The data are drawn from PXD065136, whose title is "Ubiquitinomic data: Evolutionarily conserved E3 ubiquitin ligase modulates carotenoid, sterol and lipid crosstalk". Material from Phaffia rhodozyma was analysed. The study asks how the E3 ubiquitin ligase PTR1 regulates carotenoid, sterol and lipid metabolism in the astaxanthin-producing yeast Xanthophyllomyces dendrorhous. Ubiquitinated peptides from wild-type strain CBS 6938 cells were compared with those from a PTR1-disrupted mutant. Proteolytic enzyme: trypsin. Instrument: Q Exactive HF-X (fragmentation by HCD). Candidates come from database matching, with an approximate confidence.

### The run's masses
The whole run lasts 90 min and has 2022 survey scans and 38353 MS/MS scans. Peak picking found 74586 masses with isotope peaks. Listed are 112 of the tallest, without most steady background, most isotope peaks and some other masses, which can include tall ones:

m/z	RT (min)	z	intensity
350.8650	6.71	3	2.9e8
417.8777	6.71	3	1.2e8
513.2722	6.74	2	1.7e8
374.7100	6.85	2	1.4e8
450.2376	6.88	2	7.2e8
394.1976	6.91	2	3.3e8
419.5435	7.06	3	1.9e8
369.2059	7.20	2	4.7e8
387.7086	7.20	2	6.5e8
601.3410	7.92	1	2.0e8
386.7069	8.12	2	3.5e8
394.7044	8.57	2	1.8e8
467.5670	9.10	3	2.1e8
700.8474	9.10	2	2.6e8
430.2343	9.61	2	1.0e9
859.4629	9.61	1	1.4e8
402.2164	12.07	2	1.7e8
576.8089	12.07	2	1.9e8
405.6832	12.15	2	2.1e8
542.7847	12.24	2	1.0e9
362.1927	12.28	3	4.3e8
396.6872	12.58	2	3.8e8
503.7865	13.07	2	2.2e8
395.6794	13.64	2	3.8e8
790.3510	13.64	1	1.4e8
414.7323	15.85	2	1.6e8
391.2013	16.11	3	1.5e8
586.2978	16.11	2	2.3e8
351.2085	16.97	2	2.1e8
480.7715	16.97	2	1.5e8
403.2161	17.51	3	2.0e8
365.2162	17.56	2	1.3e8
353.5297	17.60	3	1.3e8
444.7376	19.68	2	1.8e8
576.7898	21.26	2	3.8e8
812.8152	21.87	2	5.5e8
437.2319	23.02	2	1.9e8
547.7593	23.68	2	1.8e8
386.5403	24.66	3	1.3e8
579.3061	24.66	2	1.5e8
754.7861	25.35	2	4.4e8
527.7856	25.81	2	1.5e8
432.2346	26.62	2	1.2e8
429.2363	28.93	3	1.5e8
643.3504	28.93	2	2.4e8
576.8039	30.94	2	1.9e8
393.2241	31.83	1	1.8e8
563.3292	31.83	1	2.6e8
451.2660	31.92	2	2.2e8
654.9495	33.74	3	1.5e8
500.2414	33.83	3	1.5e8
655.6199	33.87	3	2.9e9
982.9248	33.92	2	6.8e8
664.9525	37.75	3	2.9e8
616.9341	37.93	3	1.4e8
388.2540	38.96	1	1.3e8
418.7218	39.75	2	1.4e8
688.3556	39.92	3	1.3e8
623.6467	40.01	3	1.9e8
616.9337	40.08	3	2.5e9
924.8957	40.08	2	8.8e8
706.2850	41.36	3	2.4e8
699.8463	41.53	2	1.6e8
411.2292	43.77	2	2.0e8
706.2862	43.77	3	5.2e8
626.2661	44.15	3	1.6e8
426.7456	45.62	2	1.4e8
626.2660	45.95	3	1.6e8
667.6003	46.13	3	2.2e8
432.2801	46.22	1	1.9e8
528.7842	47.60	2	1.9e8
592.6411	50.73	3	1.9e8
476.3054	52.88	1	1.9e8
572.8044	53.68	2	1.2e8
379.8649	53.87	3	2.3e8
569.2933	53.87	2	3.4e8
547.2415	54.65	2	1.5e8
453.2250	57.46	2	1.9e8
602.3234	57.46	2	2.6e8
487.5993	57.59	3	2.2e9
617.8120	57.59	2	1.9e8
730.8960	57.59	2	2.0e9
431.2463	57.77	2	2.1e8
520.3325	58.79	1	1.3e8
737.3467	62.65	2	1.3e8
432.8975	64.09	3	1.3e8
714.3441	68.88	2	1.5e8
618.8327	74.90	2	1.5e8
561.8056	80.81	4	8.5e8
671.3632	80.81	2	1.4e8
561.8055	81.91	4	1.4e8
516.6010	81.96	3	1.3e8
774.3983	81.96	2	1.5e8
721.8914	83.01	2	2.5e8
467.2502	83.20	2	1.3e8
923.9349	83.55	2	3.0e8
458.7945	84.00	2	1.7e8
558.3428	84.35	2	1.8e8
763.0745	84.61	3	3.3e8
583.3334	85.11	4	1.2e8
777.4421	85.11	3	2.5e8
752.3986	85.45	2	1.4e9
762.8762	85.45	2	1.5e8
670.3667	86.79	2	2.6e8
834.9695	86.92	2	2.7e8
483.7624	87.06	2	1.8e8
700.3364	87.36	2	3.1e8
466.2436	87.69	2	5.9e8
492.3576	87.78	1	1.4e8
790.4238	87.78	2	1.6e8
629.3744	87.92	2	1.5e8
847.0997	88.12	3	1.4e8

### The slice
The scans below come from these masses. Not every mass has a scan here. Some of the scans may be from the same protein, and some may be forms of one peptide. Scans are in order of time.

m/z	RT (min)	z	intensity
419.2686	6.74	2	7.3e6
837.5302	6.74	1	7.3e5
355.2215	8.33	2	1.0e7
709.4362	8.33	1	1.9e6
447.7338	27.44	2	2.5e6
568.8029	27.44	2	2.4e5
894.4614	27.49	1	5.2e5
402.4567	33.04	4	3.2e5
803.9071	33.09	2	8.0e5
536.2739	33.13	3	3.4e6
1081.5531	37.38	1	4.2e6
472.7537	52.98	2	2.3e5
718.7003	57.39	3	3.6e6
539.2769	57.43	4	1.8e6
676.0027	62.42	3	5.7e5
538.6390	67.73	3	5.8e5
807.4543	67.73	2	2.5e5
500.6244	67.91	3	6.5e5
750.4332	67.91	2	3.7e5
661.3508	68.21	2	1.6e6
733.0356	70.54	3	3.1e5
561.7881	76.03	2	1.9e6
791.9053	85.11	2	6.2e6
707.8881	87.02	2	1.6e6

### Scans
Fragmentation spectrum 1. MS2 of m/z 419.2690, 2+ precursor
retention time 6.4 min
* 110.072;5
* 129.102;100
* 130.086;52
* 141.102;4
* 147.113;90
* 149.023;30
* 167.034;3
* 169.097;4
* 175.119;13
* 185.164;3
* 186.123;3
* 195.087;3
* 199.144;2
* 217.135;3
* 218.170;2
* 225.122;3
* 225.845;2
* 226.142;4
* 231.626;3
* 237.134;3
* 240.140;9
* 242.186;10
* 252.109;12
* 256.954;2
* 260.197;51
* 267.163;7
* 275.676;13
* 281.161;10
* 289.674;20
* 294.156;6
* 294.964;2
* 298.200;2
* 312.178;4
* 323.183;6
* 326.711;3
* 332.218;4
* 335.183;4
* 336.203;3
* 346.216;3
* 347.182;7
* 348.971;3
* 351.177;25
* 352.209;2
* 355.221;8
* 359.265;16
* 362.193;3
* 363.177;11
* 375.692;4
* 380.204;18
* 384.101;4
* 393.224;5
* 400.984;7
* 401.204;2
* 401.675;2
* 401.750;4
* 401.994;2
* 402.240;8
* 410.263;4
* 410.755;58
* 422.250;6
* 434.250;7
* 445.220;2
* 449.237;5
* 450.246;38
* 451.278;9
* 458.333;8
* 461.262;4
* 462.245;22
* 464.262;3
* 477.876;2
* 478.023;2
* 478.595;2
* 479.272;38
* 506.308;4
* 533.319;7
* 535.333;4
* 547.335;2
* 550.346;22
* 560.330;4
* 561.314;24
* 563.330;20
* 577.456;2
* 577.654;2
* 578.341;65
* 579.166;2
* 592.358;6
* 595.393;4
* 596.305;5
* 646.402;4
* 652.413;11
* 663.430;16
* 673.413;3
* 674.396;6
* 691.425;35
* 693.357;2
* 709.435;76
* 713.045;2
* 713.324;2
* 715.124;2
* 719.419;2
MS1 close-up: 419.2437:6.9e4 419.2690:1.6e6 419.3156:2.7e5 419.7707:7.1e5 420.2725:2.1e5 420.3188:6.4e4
Rank 1: KGGHVVIK
How sure: high
Ions assigned: 110.07 [Imm-H], 129.10 [y1-H2O], 130.09 [y1-NH3], 147.11 [y1], 169.10 [b2-NH3], 186.12 [b2], 195.09 [internal GH], 199.14 [internal VV], 231.63 [b5-NH3^2], 237.13 [internal HV], 240.14 [b5^2], 242.19 [y2-H2O], 252.11 [internal GGH], 260.20 [y2], 281.16 [b6-NH3^2], 289.67 [b6^2], 294.16 [internal GHV], 298.20 [y5^2], 326.71 [y6^2], 336.20 [internal HVV], 346.22 [b7^2], 351.18 [internal GGHV], 352.21 [a4], 355.22 [y7^2], 359.27 [y3], 362.19 [b4-H2O], 363.18 [b4-NH3], 380.20 [b4], 393.22 [internal GHVV], 410.26 [precursor-H2O^2], 410.76 [precursor-NH3^2], 451.28 [a5], 458.33 [y4], 461.26 [b5-H2O], 462.25 [b5-NH3], 479.27 [b5], 550.35 [a6], 560.33 [b6-H2O], 561.31 [b6-NH3], 578.34 [b6], 595.39 [y5], 652.41 [y6], 663.43 [a7], 673.41 [b7-H2O], 674.40 [b7-NH3], 691.43 [b7], 709.44 [y7]

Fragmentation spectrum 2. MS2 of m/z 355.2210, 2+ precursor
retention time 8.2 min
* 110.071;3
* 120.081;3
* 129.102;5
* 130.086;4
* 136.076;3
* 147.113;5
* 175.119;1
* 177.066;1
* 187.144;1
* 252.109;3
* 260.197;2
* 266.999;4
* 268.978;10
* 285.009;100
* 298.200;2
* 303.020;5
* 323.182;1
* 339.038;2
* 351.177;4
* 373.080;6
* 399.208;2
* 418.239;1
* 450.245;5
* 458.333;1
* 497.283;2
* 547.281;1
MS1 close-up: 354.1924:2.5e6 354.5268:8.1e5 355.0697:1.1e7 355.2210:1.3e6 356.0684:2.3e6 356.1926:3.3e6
Compared with scan 1, the neutral mass is about 128.10 Da lighter. Shared peaks include scan 1's y1, y2, y4 and y5^2. Shifted by that mass: that scan's b4 to 252.11 (b3 here), b5 to 351.18 (b4 here), b6 to 450.25 (b5 here).
Rank 1: GGHVVIK
How sure: high
Ions assigned: 110.07 [Imm-H], 129.10 [y1-H2O], 130.09 [y1-NH3], 147.11 [y1], 252.11 [b3], 260.20 [y2], 298.20 [y5^2], 323.18 [a4], 351.18 [b4], 450.25 [b5], 458.33 [y4]

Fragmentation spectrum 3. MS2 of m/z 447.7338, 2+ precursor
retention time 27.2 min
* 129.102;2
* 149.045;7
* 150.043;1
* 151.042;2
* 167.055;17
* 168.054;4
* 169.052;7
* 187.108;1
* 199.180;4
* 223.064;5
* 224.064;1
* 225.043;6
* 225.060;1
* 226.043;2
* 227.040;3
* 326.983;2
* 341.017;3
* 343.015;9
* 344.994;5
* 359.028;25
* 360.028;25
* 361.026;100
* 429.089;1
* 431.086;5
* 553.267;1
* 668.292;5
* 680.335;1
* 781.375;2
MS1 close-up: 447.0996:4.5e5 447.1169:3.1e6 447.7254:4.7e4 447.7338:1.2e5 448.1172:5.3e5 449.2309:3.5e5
Rank 1: IIDMSTSK
How sure: fairly high
Ions assigned: 129.10 [y1-H2O], 199.18 [a2], 553.27 [y5], 668.29 [y6], 781.38 [y7]

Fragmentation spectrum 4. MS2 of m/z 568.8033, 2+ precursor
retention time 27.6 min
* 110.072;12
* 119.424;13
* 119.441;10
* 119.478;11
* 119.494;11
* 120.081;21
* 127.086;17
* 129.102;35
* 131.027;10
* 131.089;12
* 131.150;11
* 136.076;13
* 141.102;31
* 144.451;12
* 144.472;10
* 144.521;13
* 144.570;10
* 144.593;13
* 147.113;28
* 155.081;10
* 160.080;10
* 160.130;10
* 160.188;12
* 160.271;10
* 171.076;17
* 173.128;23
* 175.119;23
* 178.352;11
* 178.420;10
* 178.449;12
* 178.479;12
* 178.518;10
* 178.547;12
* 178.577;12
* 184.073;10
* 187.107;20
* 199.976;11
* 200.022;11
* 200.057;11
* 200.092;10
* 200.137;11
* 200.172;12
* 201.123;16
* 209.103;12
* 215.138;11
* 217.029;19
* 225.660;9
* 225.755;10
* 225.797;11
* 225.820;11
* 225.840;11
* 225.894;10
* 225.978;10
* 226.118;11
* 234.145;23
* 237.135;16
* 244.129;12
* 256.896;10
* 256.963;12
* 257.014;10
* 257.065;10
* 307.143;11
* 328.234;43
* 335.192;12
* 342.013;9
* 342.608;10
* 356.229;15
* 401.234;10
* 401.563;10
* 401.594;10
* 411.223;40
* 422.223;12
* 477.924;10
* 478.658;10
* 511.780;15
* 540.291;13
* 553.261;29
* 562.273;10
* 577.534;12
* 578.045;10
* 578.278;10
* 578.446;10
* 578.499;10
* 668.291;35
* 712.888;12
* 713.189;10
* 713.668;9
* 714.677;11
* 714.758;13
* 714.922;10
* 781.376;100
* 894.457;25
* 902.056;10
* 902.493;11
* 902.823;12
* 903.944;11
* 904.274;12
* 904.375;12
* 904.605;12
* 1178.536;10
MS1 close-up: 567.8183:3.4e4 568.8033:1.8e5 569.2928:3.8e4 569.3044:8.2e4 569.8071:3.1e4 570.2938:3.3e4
Relative to scan 3, this peptide measures about 242.14 Da heavier. Recurring here: scan 3's y5, y6 and y7.
Rank 1: K[GG]IIDMSTSK
How sure: high
Ions assigned: 129.10 [y1-H2O], 147.11 [y1], 234.15 [y2], 328.23 [a2], 335.19 [y3], 356.23 [b2], 422.22 [y4], 553.26 [y5], 668.29 [y6], 781.38 [y7], 894.46 [y8]

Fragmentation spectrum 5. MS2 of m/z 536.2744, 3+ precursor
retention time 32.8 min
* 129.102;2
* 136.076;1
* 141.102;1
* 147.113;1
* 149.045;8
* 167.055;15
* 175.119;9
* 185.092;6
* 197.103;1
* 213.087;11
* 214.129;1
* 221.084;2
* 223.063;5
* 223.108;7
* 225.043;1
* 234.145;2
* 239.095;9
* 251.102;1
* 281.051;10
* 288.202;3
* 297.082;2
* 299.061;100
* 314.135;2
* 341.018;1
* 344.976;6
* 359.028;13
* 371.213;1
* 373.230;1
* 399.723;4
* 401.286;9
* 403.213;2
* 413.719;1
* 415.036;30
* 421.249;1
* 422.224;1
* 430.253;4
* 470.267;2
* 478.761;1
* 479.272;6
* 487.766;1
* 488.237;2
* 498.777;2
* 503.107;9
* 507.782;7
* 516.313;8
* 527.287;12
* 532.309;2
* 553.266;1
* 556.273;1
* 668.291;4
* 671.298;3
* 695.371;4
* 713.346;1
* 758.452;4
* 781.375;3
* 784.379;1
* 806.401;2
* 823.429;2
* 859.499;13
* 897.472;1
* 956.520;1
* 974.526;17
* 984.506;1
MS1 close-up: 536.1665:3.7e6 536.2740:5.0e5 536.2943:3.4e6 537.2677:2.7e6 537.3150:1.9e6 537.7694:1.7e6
Compared with scan 4, the neutral mass is about 470.21 Da heavier. Shared peaks include scan 4's y1, y2, y4, y5, y6 and y7.
Rank 1: GRPC[Carbamidomethyl]K[GG]IIDMSTSK
How sure: fairly high
Ions assigned: 129.10 [y1-H2O], 147.11 [y1], 197.10 [b2-NH3], 214.13 [b2], 234.15 [y2], 413.72 [b6^2], 422.22 [y4], 470.27 [b7^2], 553.27 [y5], 668.29 [y6], 713.35 [b5], 781.38 [y7]

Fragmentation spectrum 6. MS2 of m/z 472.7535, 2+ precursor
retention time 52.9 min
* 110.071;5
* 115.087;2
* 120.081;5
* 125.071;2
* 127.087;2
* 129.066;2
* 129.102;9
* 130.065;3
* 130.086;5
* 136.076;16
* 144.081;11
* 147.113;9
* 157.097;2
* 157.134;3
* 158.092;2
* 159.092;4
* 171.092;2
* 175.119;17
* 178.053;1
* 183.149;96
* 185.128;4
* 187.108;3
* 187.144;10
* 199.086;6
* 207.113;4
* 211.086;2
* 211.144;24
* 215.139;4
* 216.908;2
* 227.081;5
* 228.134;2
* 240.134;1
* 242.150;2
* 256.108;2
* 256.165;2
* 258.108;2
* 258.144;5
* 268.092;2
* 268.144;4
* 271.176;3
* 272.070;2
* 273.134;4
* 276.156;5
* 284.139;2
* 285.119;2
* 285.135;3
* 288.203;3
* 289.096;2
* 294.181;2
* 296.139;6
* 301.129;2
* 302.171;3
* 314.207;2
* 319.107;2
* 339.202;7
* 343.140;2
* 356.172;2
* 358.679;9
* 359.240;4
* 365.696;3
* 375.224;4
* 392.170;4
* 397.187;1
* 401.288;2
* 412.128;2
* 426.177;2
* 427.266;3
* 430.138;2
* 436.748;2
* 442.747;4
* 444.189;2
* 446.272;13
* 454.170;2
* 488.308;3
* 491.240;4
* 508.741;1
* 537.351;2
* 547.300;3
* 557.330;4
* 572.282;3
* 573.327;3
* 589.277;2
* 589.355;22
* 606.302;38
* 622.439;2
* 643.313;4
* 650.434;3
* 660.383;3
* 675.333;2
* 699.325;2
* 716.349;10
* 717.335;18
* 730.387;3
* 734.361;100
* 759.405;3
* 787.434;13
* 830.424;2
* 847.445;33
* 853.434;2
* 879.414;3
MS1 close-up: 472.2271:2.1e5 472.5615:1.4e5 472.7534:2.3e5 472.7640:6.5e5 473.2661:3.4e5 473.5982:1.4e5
Rank 1: PIQC[Carbamidomethyl]SALR
How sure: high
Ions assigned: 157.13 [internal AL-CO], 158.09 [y1-NH3], 175.12 [y1], 183.15 [a2], 185.13 [internal AL], 211.14 [b2], 242.15 [internal IQ], 271.18 [y2-NH3], 288.20 [y2], 289.10 [internal QC[Carbamidomethyl]], 319.11 [internal C[Carbamidomethyl]SA], 339.20 [b3], 358.68 [y6-H2O^2], 359.24 [y3], 446.27 [y4], 589.28 [y5-NH3], 606.30 [y5], 716.35 [y6-H2O], 717.34 [y6-NH3], 734.36 [y6], 830.42 [y7-NH3], 847.45 [y7]

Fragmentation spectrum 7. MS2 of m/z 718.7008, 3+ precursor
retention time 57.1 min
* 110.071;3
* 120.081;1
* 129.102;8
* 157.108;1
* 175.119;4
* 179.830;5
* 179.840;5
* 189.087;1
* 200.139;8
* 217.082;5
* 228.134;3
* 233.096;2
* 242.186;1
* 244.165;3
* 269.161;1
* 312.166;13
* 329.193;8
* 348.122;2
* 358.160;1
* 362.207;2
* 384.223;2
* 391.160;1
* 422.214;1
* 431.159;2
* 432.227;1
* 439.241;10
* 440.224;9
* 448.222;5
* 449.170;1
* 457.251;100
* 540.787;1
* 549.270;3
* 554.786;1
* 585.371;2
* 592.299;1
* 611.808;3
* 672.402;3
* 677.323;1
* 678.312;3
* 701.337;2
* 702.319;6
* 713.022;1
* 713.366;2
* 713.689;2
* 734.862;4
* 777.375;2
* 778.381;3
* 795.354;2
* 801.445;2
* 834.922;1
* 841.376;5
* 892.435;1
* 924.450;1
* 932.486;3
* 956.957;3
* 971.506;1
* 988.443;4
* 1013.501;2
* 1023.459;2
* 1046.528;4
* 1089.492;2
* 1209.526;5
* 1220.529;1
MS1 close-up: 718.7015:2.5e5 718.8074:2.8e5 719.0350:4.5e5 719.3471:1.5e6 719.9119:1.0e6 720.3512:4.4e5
Rank 1: KLEDISPSTHNMESPIVTR
How sure: high
Ions assigned: 110.07 [Imm-H], 157.11 [y1-H2O], 175.12 [y1], 242.19 [b2], 554.79 [b10^2], 585.37 [y5], 592.30 [y10^2], 611.81 [b11^2], 672.40 [y6], 677.32 [b12^2], 713.02 [precursor-NH3^3], 734.86 [y13^2], 778.38 [y14^2], 801.45 [y7], 834.92 [y15^2], 892.44 [y16^2], 932.49 [y8], 956.96 [y17^2], 971.51 [b9], 1013.50 [y18^2], 1046.53 [y9]
Probably co-isolated: TDMTFYETPM[Oxidation]GK, charge 2, m/z 718.81; its peaks: 217.08 [b2], 348.12 [b3], 448.22 [y4], 449.17 [b4], 549.27 [y5], 678.31 [y6], 841.38 [y7], 988.44 [y8], 1089.49 [y9], 1220.53 [y10]

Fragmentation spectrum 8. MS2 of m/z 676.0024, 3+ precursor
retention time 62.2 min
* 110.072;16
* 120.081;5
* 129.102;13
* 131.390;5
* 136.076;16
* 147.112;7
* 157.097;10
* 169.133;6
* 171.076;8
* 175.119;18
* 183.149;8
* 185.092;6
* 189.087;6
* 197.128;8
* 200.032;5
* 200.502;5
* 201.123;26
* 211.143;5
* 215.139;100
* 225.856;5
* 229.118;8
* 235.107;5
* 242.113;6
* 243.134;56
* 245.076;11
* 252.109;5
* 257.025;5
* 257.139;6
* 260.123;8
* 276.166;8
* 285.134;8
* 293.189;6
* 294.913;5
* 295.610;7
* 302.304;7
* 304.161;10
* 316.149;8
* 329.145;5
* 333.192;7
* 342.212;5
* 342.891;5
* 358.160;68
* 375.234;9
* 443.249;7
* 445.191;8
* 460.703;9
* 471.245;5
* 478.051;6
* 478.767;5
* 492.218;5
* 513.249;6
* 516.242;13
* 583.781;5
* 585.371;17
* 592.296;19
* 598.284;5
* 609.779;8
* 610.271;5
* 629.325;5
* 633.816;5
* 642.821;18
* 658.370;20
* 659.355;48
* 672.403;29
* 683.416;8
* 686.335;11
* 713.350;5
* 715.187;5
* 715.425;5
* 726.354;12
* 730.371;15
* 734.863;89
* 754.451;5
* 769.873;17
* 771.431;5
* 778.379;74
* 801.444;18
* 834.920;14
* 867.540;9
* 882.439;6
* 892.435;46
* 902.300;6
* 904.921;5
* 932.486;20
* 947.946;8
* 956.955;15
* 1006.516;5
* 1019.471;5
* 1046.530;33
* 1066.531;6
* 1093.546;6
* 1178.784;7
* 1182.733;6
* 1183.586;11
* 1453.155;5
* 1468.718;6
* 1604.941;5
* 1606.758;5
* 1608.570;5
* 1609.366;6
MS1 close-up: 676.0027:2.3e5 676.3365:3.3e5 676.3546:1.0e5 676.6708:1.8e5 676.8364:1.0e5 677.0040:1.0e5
Against scan 7, this peptide measures about 128.10 Da lighter. The peaks in common include scan 7's y8, y9, y10^2, y13^2, y14^2, y15^2, y16^2 and y17^2.
Rank 1: LEDISPSTHNMESPIVTR
How sure: high
Ions assigned: 110.07 [Imm-H], 157.10 [internal SP-CO], 171.08 [internal ST-H2O], 175.12 [y1], 183.15 [internal PI-CO], 185.09 [internal SP], 189.09 [internal ST], 201.12 [internal IS], 211.14 [internal PI], 215.14 [a2], 229.12 [internal DI], 243.13 [b2], 245.08 [internal ED], 252.11 [internal HN], 276.17 [y2], 293.19 [y5^2], 316.15 [internal DIS], 358.16 [b3], 375.23 [y3], 443.25 [a4], 445.19 [internal EDIS], 471.25 [b4], 583.78 [y10-NH3^2], 585.37 [y5], 592.30 [y10^2], 633.82 [y11-H2O^2], 642.82 [y11^2], 672.40 [y6], 686.34 [y12^2], 726.35 [y13-NH3^2], 734.86 [y13^2], 769.87 [y14-NH3^2], 778.38 [y14^2], 801.44 [y7], 834.92 [y15^2], 892.44 [y16^2], 932.49 [y8], 947.95 [y17-H2O^2], 956.96 [y17^2], 1046.53 [y9], 1183.59 [y10], 1468.72 [y13]

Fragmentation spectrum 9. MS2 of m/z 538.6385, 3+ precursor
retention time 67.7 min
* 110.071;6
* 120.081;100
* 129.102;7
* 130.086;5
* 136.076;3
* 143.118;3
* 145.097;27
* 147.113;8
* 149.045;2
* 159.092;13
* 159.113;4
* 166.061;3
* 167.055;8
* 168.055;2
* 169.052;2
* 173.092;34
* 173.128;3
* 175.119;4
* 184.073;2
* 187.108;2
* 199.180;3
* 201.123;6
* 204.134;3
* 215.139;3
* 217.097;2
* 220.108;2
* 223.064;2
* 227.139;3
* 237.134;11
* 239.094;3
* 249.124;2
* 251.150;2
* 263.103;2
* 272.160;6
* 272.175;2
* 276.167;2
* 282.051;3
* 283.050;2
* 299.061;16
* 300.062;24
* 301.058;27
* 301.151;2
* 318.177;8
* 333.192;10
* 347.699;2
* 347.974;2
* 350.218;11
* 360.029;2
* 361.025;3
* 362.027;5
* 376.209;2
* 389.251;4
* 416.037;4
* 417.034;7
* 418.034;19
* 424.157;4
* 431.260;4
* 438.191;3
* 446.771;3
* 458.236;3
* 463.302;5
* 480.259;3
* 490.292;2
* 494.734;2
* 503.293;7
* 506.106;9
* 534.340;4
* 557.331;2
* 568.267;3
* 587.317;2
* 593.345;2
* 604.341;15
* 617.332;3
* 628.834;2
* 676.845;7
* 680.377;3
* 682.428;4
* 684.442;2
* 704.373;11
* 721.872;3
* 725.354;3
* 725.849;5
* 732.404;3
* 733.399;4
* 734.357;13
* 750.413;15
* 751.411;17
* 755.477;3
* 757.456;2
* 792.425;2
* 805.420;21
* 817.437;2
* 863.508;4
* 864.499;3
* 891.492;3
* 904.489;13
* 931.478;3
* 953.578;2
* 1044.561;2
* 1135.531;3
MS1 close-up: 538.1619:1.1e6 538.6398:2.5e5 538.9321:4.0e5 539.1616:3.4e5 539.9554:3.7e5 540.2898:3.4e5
Rank 1: VHLIATDIFTNK[GG]K
How sure: high
Ions assigned: 110.07 [Imm-H], 120.08 [Imm-F], 129.10 [y1-H2O], 130.09 [y1-NH3], 147.11 [y1], 237.13 [b2], 350.22 [b3], 376.21 [y5^2], 389.25 [y2], 458.24 [internal TNK[GG]], 463.30 [b4], 503.29 [y3], 534.34 [b5], 587.32 [y4-NH3], 604.34 [y4], 732.40 [b7-H2O], 733.40 [y5-H2O], 750.41 [b7], 751.41 [y5], 864.50 [y6]

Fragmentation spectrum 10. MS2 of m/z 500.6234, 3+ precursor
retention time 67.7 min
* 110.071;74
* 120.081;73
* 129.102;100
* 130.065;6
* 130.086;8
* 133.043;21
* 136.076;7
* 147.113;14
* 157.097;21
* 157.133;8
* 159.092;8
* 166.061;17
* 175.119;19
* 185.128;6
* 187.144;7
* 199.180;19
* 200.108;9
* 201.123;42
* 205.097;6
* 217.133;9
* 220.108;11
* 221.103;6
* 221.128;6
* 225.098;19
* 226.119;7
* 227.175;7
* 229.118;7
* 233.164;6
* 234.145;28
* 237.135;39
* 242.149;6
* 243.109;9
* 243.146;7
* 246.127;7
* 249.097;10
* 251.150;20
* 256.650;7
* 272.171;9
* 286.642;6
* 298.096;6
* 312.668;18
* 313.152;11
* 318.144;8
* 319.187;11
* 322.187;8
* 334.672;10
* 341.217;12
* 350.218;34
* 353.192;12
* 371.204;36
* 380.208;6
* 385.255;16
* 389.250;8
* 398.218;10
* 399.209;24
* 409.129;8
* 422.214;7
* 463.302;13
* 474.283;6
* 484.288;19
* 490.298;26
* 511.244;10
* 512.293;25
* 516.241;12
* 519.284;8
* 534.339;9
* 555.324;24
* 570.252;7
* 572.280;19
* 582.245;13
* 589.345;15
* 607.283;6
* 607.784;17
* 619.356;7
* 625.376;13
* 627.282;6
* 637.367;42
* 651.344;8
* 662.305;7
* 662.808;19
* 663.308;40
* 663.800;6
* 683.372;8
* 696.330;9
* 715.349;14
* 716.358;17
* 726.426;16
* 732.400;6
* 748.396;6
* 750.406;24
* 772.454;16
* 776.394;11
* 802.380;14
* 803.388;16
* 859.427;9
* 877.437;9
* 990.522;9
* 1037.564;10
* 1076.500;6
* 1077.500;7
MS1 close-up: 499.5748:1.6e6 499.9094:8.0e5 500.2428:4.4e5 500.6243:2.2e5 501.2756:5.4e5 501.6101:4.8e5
Relative to scan 9, the neutral mass is about 114.05 Da lighter. Shared peaks include that scan's b2, b3, b4, b5 and y1. Moved by the same mass, divided by the ion's charge: that scan's y3 to 389.25, y4 to 490.30, y5 to 637.37, y5^2 to 319.19.
Rank 1: VHLIATDIFTNKK
How sure: high
Ions assigned: 110.07 [Imm-H], 120.08 [Imm-F], 129.10 [y1-H2O], 130.09 [y1-NH3], 147.11 [y1], 237.14 [b2], 319.19 [y5^2], 350.22 [b3], 389.25 [y3], 463.30 [b4], 490.30 [y4], 519.28 [y9^2], 534.34 [b5], 619.36 [y5-H2O], 637.37 [y5], 732.40 [b7-H2O], 1037.56 [y9]

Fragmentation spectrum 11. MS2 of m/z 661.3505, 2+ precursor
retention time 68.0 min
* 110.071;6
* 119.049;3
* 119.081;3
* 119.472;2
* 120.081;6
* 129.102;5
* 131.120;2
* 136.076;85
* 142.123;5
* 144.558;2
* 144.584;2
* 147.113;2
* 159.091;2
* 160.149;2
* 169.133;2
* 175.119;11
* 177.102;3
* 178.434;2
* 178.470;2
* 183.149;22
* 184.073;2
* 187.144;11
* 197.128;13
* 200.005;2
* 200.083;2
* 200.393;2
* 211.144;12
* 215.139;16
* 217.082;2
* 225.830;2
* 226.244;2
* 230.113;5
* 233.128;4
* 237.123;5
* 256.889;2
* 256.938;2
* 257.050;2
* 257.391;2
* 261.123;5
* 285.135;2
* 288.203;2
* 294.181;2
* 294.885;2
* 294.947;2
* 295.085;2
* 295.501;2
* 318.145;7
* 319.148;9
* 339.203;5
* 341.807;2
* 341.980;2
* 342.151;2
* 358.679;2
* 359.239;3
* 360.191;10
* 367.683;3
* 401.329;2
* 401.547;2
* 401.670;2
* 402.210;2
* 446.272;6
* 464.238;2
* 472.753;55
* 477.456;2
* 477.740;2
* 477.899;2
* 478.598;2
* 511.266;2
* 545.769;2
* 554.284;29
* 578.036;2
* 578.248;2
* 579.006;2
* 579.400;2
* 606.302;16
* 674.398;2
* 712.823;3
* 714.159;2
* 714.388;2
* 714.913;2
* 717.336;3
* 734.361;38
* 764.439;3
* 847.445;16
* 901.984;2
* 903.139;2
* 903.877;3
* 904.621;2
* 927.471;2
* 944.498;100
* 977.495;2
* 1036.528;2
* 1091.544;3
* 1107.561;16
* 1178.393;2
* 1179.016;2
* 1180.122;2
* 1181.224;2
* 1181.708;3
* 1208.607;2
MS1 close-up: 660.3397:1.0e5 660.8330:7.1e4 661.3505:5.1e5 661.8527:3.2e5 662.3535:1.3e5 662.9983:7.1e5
Against scan 6, this peptide measures about 377.19 Da heavier. Shared peaks include that scan's y1, y2, y3, y4, y5, y6 and y7.
Rank 1: LTYPIQC[Carbamidomethyl]SALR
How sure: high
Ions assigned: 136.08 [Imm-Y], 175.12 [y1], 183.15 [internal PI-CO], 187.14 [a2], 197.13 [b2-H2O], 211.14 [internal PI], 215.14 [b2], 233.13 [internal YP-CO], 261.12 [internal YP], 288.20 [y2], 339.20 [internal PIQ], 358.68 [y6-H2O^2], 359.24 [y3], 360.19 [b3-H2O], 367.68 [y6^2], 446.27 [y4], 464.24 [y8-NH3^2], 472.75 [y8^2], 545.77 [y9-NH3^2], 554.28 [y9^2], 606.30 [y5], 717.34 [y6-NH3], 734.36 [y6], 847.45 [y7], 927.47 [y8-NH3], 944.50 [y8], 1107.56 [y9], 1208.61 [y10]

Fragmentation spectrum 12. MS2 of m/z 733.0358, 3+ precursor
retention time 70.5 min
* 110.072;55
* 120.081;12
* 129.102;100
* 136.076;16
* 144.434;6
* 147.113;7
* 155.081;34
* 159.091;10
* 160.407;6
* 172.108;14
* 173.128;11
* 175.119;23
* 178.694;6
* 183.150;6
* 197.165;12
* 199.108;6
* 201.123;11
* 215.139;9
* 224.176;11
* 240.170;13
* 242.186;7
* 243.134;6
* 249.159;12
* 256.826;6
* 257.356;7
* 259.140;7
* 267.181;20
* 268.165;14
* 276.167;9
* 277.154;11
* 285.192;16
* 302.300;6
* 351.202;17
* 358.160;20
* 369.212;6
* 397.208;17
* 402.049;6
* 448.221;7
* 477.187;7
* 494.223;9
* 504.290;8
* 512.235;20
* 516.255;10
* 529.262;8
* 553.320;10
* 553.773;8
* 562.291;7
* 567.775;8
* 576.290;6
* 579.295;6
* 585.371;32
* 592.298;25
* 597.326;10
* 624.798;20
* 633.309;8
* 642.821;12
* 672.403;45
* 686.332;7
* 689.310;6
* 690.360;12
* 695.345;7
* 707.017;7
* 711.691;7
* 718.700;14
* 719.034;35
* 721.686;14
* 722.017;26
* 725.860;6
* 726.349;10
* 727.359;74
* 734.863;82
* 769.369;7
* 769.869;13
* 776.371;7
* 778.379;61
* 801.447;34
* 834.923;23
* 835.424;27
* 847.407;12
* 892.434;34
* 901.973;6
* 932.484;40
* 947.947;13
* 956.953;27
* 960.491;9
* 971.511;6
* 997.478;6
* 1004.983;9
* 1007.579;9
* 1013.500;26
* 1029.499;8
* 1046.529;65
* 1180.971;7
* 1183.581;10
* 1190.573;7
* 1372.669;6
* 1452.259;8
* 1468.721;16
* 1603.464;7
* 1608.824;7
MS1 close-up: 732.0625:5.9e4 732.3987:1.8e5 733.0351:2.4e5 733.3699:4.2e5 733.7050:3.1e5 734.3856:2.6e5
Against scan 7, the neutral mass is about 43.01 Da heavier. Recurring here: that scan's y9, y10^2, y13^2, y14^2, y15^2, y16^2, y17^2 and y18^2. Shifted by that mass, divided by the ion's charge: that scan's b2 to 285.19, b10^2 to 576.29, b11^2 to 633.31.
Rank 1: [Carbamyl]-KLEDISPSTHNMESPIVTR
How sure: fairly high
Ions assigned: 110.07 [Imm-H], 172.11 [b1], 173.13 [internal IS-CO], 175.12 [y1], 199.11 [b3-NH3^2], 201.12 [internal IS], 215.14 [internal LE-CO], 243.13 [internal LE], 259.14 [y2-NH3], 267.18 [b2-H2O], 268.17 [b2-NH3], 276.17 [y2], 285.19 [b2], 358.16 [internal LED], 397.21 [b3-NH3], 512.24 [b4-NH3], 529.26 [b4], 567.78 [b10-NH3^2], 576.29 [b10^2], 585.37 [y5], 592.30 [y10^2], 624.80 [b11-NH3^2], 633.31 [b11^2], 642.82 [y11^2], 672.40 [y6], 686.33 [y12^2], 725.86 [y13-H2O^2], 726.35 [y13-NH3^2], 727.36 [precursor-NH3^3], 734.86 [y13^2], 769.37 [y14-H2O^2], 769.87 [y14-NH3^2], 778.38 [y14^2], 801.45 [y7], 834.92 [y15^2], 835.42 [y15^2 iso1], 892.43 [y16^2], 932.48 [y8], 947.95 [y17-H2O^2], 956.95 [y17^2], 997.48 [b9-NH3], 1004.98 [y18-NH3^2], 1013.50 [y18^2], 1029.50 [y9-NH3], 1046.53 [y9], 1183.58 [y10], 1468.72 [y13]

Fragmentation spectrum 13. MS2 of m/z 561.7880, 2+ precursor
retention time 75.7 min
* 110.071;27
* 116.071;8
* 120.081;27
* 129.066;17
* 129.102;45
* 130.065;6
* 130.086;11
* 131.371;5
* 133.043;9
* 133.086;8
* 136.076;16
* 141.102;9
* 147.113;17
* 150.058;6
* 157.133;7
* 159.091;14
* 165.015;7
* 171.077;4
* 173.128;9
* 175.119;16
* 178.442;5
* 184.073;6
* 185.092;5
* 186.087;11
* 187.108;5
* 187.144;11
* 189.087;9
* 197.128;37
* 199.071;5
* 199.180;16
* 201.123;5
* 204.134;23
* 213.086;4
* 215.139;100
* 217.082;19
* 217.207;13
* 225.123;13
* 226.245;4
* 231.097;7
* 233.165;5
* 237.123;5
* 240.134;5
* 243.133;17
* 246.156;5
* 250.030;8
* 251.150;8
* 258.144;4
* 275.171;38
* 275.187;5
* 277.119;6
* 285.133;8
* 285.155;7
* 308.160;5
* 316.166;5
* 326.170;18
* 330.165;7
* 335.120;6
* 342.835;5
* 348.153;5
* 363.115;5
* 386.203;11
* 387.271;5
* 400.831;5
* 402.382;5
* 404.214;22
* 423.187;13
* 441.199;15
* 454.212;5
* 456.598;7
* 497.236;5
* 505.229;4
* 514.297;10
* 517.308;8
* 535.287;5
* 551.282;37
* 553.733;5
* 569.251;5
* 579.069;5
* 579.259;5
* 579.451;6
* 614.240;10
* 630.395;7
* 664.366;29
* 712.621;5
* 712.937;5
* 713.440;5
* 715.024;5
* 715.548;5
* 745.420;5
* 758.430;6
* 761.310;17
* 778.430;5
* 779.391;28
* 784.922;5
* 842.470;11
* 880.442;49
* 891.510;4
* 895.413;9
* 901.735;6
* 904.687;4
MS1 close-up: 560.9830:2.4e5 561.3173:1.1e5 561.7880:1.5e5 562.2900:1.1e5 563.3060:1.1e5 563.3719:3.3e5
Rank 1: EITDLFEAGK
How sure: high
Ions assigned: 120.08 [Imm-F], 129.07 [internal AG], 129.10 [y1-H2O], 130.09 [y1-NH3], 147.11 [y1], 187.11 [y2-NH3], 189.09 [internal TD-CO], 199.07 [internal TD-H2O], 204.13 [y2], 215.14 [a2], 217.08 [internal TD], 225.12 [b2-H2O], 243.13 [b2], 258.14 [y3-NH3], 275.17 [y3], 277.12 [internal FE], 326.17 [b3-H2O], 330.17 [internal ITD], 348.15 [internal FEA], 386.20 [y4-H2O], 404.21 [y4], 441.20 [b4-H2O], 505.23 [internal DLFE], 551.28 [y5], 664.37 [y6], 779.39 [y7], 880.44 [y8]

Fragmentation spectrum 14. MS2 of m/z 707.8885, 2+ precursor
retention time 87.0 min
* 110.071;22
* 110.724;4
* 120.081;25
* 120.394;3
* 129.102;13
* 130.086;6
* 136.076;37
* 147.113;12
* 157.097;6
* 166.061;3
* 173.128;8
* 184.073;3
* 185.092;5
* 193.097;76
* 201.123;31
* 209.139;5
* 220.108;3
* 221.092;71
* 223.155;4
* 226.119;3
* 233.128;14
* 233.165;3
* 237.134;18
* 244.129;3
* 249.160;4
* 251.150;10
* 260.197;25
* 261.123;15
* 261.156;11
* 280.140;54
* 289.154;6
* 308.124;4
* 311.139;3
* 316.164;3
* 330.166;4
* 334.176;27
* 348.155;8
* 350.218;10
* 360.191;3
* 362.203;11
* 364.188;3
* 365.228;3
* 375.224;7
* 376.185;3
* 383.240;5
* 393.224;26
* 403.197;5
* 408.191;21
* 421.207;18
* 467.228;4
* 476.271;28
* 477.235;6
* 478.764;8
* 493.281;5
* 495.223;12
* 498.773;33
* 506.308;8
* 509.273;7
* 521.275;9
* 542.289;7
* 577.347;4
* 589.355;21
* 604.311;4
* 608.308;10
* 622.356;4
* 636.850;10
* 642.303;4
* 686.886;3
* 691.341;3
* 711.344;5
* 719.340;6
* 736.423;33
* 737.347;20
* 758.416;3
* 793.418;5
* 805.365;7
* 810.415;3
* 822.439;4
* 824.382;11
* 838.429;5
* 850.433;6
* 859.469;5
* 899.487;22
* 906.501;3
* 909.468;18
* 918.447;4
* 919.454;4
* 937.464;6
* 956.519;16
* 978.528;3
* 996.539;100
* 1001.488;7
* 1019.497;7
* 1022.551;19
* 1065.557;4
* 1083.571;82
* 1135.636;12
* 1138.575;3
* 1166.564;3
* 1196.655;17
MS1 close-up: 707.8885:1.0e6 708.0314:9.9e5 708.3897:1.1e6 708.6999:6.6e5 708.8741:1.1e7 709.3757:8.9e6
Rank 1: [Carbamyl]-VHLIATDIFTNK
How sure: fairly high
Ions assigned: 110.07 [Imm-H], 120.08 [Imm-F], 129.10 [y1-H2O], 130.09 [y1-NH3], 147.11 [y1], 244.13 [y2-NH3], 261.16 [y2], 280.14 [b2], 330.17 [internal TDI], 360.19 [y6-H2O^2], 362.20 [y3], 365.23 [a3], 376.19 [internal DIF], 393.22 [b3], 477.24 [internal TDIF], 506.31 [b4], 509.27 [y4], 577.35 [b5], 622.36 [y5], 636.85 [y11^2], 793.42 [b7], 838.43 [y7], 906.50 [b8], 909.47 [y8], 1022.55 [y9], 1135.64 [y10]

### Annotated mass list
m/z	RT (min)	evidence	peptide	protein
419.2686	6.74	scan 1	KGGHVVIK	Eukaryotic translation initiation factor 5A (A0A0F7SQT9)
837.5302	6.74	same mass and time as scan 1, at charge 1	KGGHVVIK	Eukaryotic translation initiation factor 5A (A0A0F7SQT9)
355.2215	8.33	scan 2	GGHVVIK	Eukaryotic translation initiation factor 5A (A0A0F7SQT9)
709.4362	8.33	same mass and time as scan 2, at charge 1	GGHVVIK	Eukaryotic translation initiation factor 5A (A0A0F7SQT9)
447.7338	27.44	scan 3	IIDMSTSK	Eukaryotic translation initiation factor 5A (A0A0F7SQT9)
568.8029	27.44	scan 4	K[GG]IIDMSTSK	Eukaryotic translation initiation factor 5A (A0A0F7SQT9)
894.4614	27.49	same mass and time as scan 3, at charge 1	IIDMSTSK	Eukaryotic translation initiation factor 5A (A0A0F7SQT9)
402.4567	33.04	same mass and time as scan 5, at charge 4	GRPC[Carbamidomethyl]K[GG]IIDMSTSK	Eukaryotic translation initiation factor 5A (A0A0F7SQT9)
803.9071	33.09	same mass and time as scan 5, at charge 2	GRPC[Carbamidomethyl]K[GG]IIDMSTSK	Eukaryotic translation initiation factor 5A (A0A0F7SQT9)
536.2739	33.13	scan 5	GRPC[Carbamidomethyl]K[GG]IIDMSTSK	Eukaryotic translation initiation factor 5A (A0A0F7SQT9)
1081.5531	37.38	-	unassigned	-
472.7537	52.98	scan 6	PIQC[Carbamidomethyl]SALR	Eukaryotic translation initiation factor 5A (A0A0F7SQT9)
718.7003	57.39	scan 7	KLEDISPSTHNMESPIVTR	Eukaryotic translation initiation factor 5A (A0A0F7SQT9)
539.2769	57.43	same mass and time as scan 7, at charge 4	KLEDISPSTHNMESPIVTR	Eukaryotic translation initiation factor 5A (A0A0F7SQT9)
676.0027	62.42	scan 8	LEDISPSTHNMESPIVTR	Eukaryotic translation initiation factor 5A (A0A0F7SQT9)
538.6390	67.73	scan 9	VHLIATDIFTNK[GG]K	Eukaryotic translation initiation factor 5A (A0A0F7SQT9)
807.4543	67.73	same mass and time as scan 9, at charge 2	VHLIATDIFTNK[GG]K	Eukaryotic translation initiation factor 5A (A0A0F7SQT9)
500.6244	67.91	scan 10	VHLIATDIFTNKK	Eukaryotic translation initiation factor 5A (A0A0F7SQT9)
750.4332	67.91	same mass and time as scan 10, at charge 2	VHLIATDIFTNKK	Eukaryotic translation initiation factor 5A (A0A0F7SQT9)
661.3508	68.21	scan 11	LTYPIQC[Carbamidomethyl]SALR	Eukaryotic translation initiation factor 5A (A0A0F7SQT9)
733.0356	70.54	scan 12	[Carbamyl]-KLEDISPSTHNMESPIVTR	Eukaryotic translation initiation factor 5A (A0A0F7SQT9)
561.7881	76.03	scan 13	EITDLFEAGK	Eukaryotic translation initiation factor 5A (A0A0F7SQT9)
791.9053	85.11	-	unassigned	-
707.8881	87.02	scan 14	[Carbamyl]-VHLIATDIFTNK	Eukaryotic translation initiation factor 5A (A0A0F7SQT9)

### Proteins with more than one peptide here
- Scans 1, 2, 3, 4, 5, 6, 7, 8, 9, 10, 11, 12, 13 and 14: 12 peptides of Eukaryotic translation initiation factor 5A (A0A0F7SQT9, Phaffia rhodozyma). These scans cover residues 19-50, 59-89 and 125-134 of its 159 residues.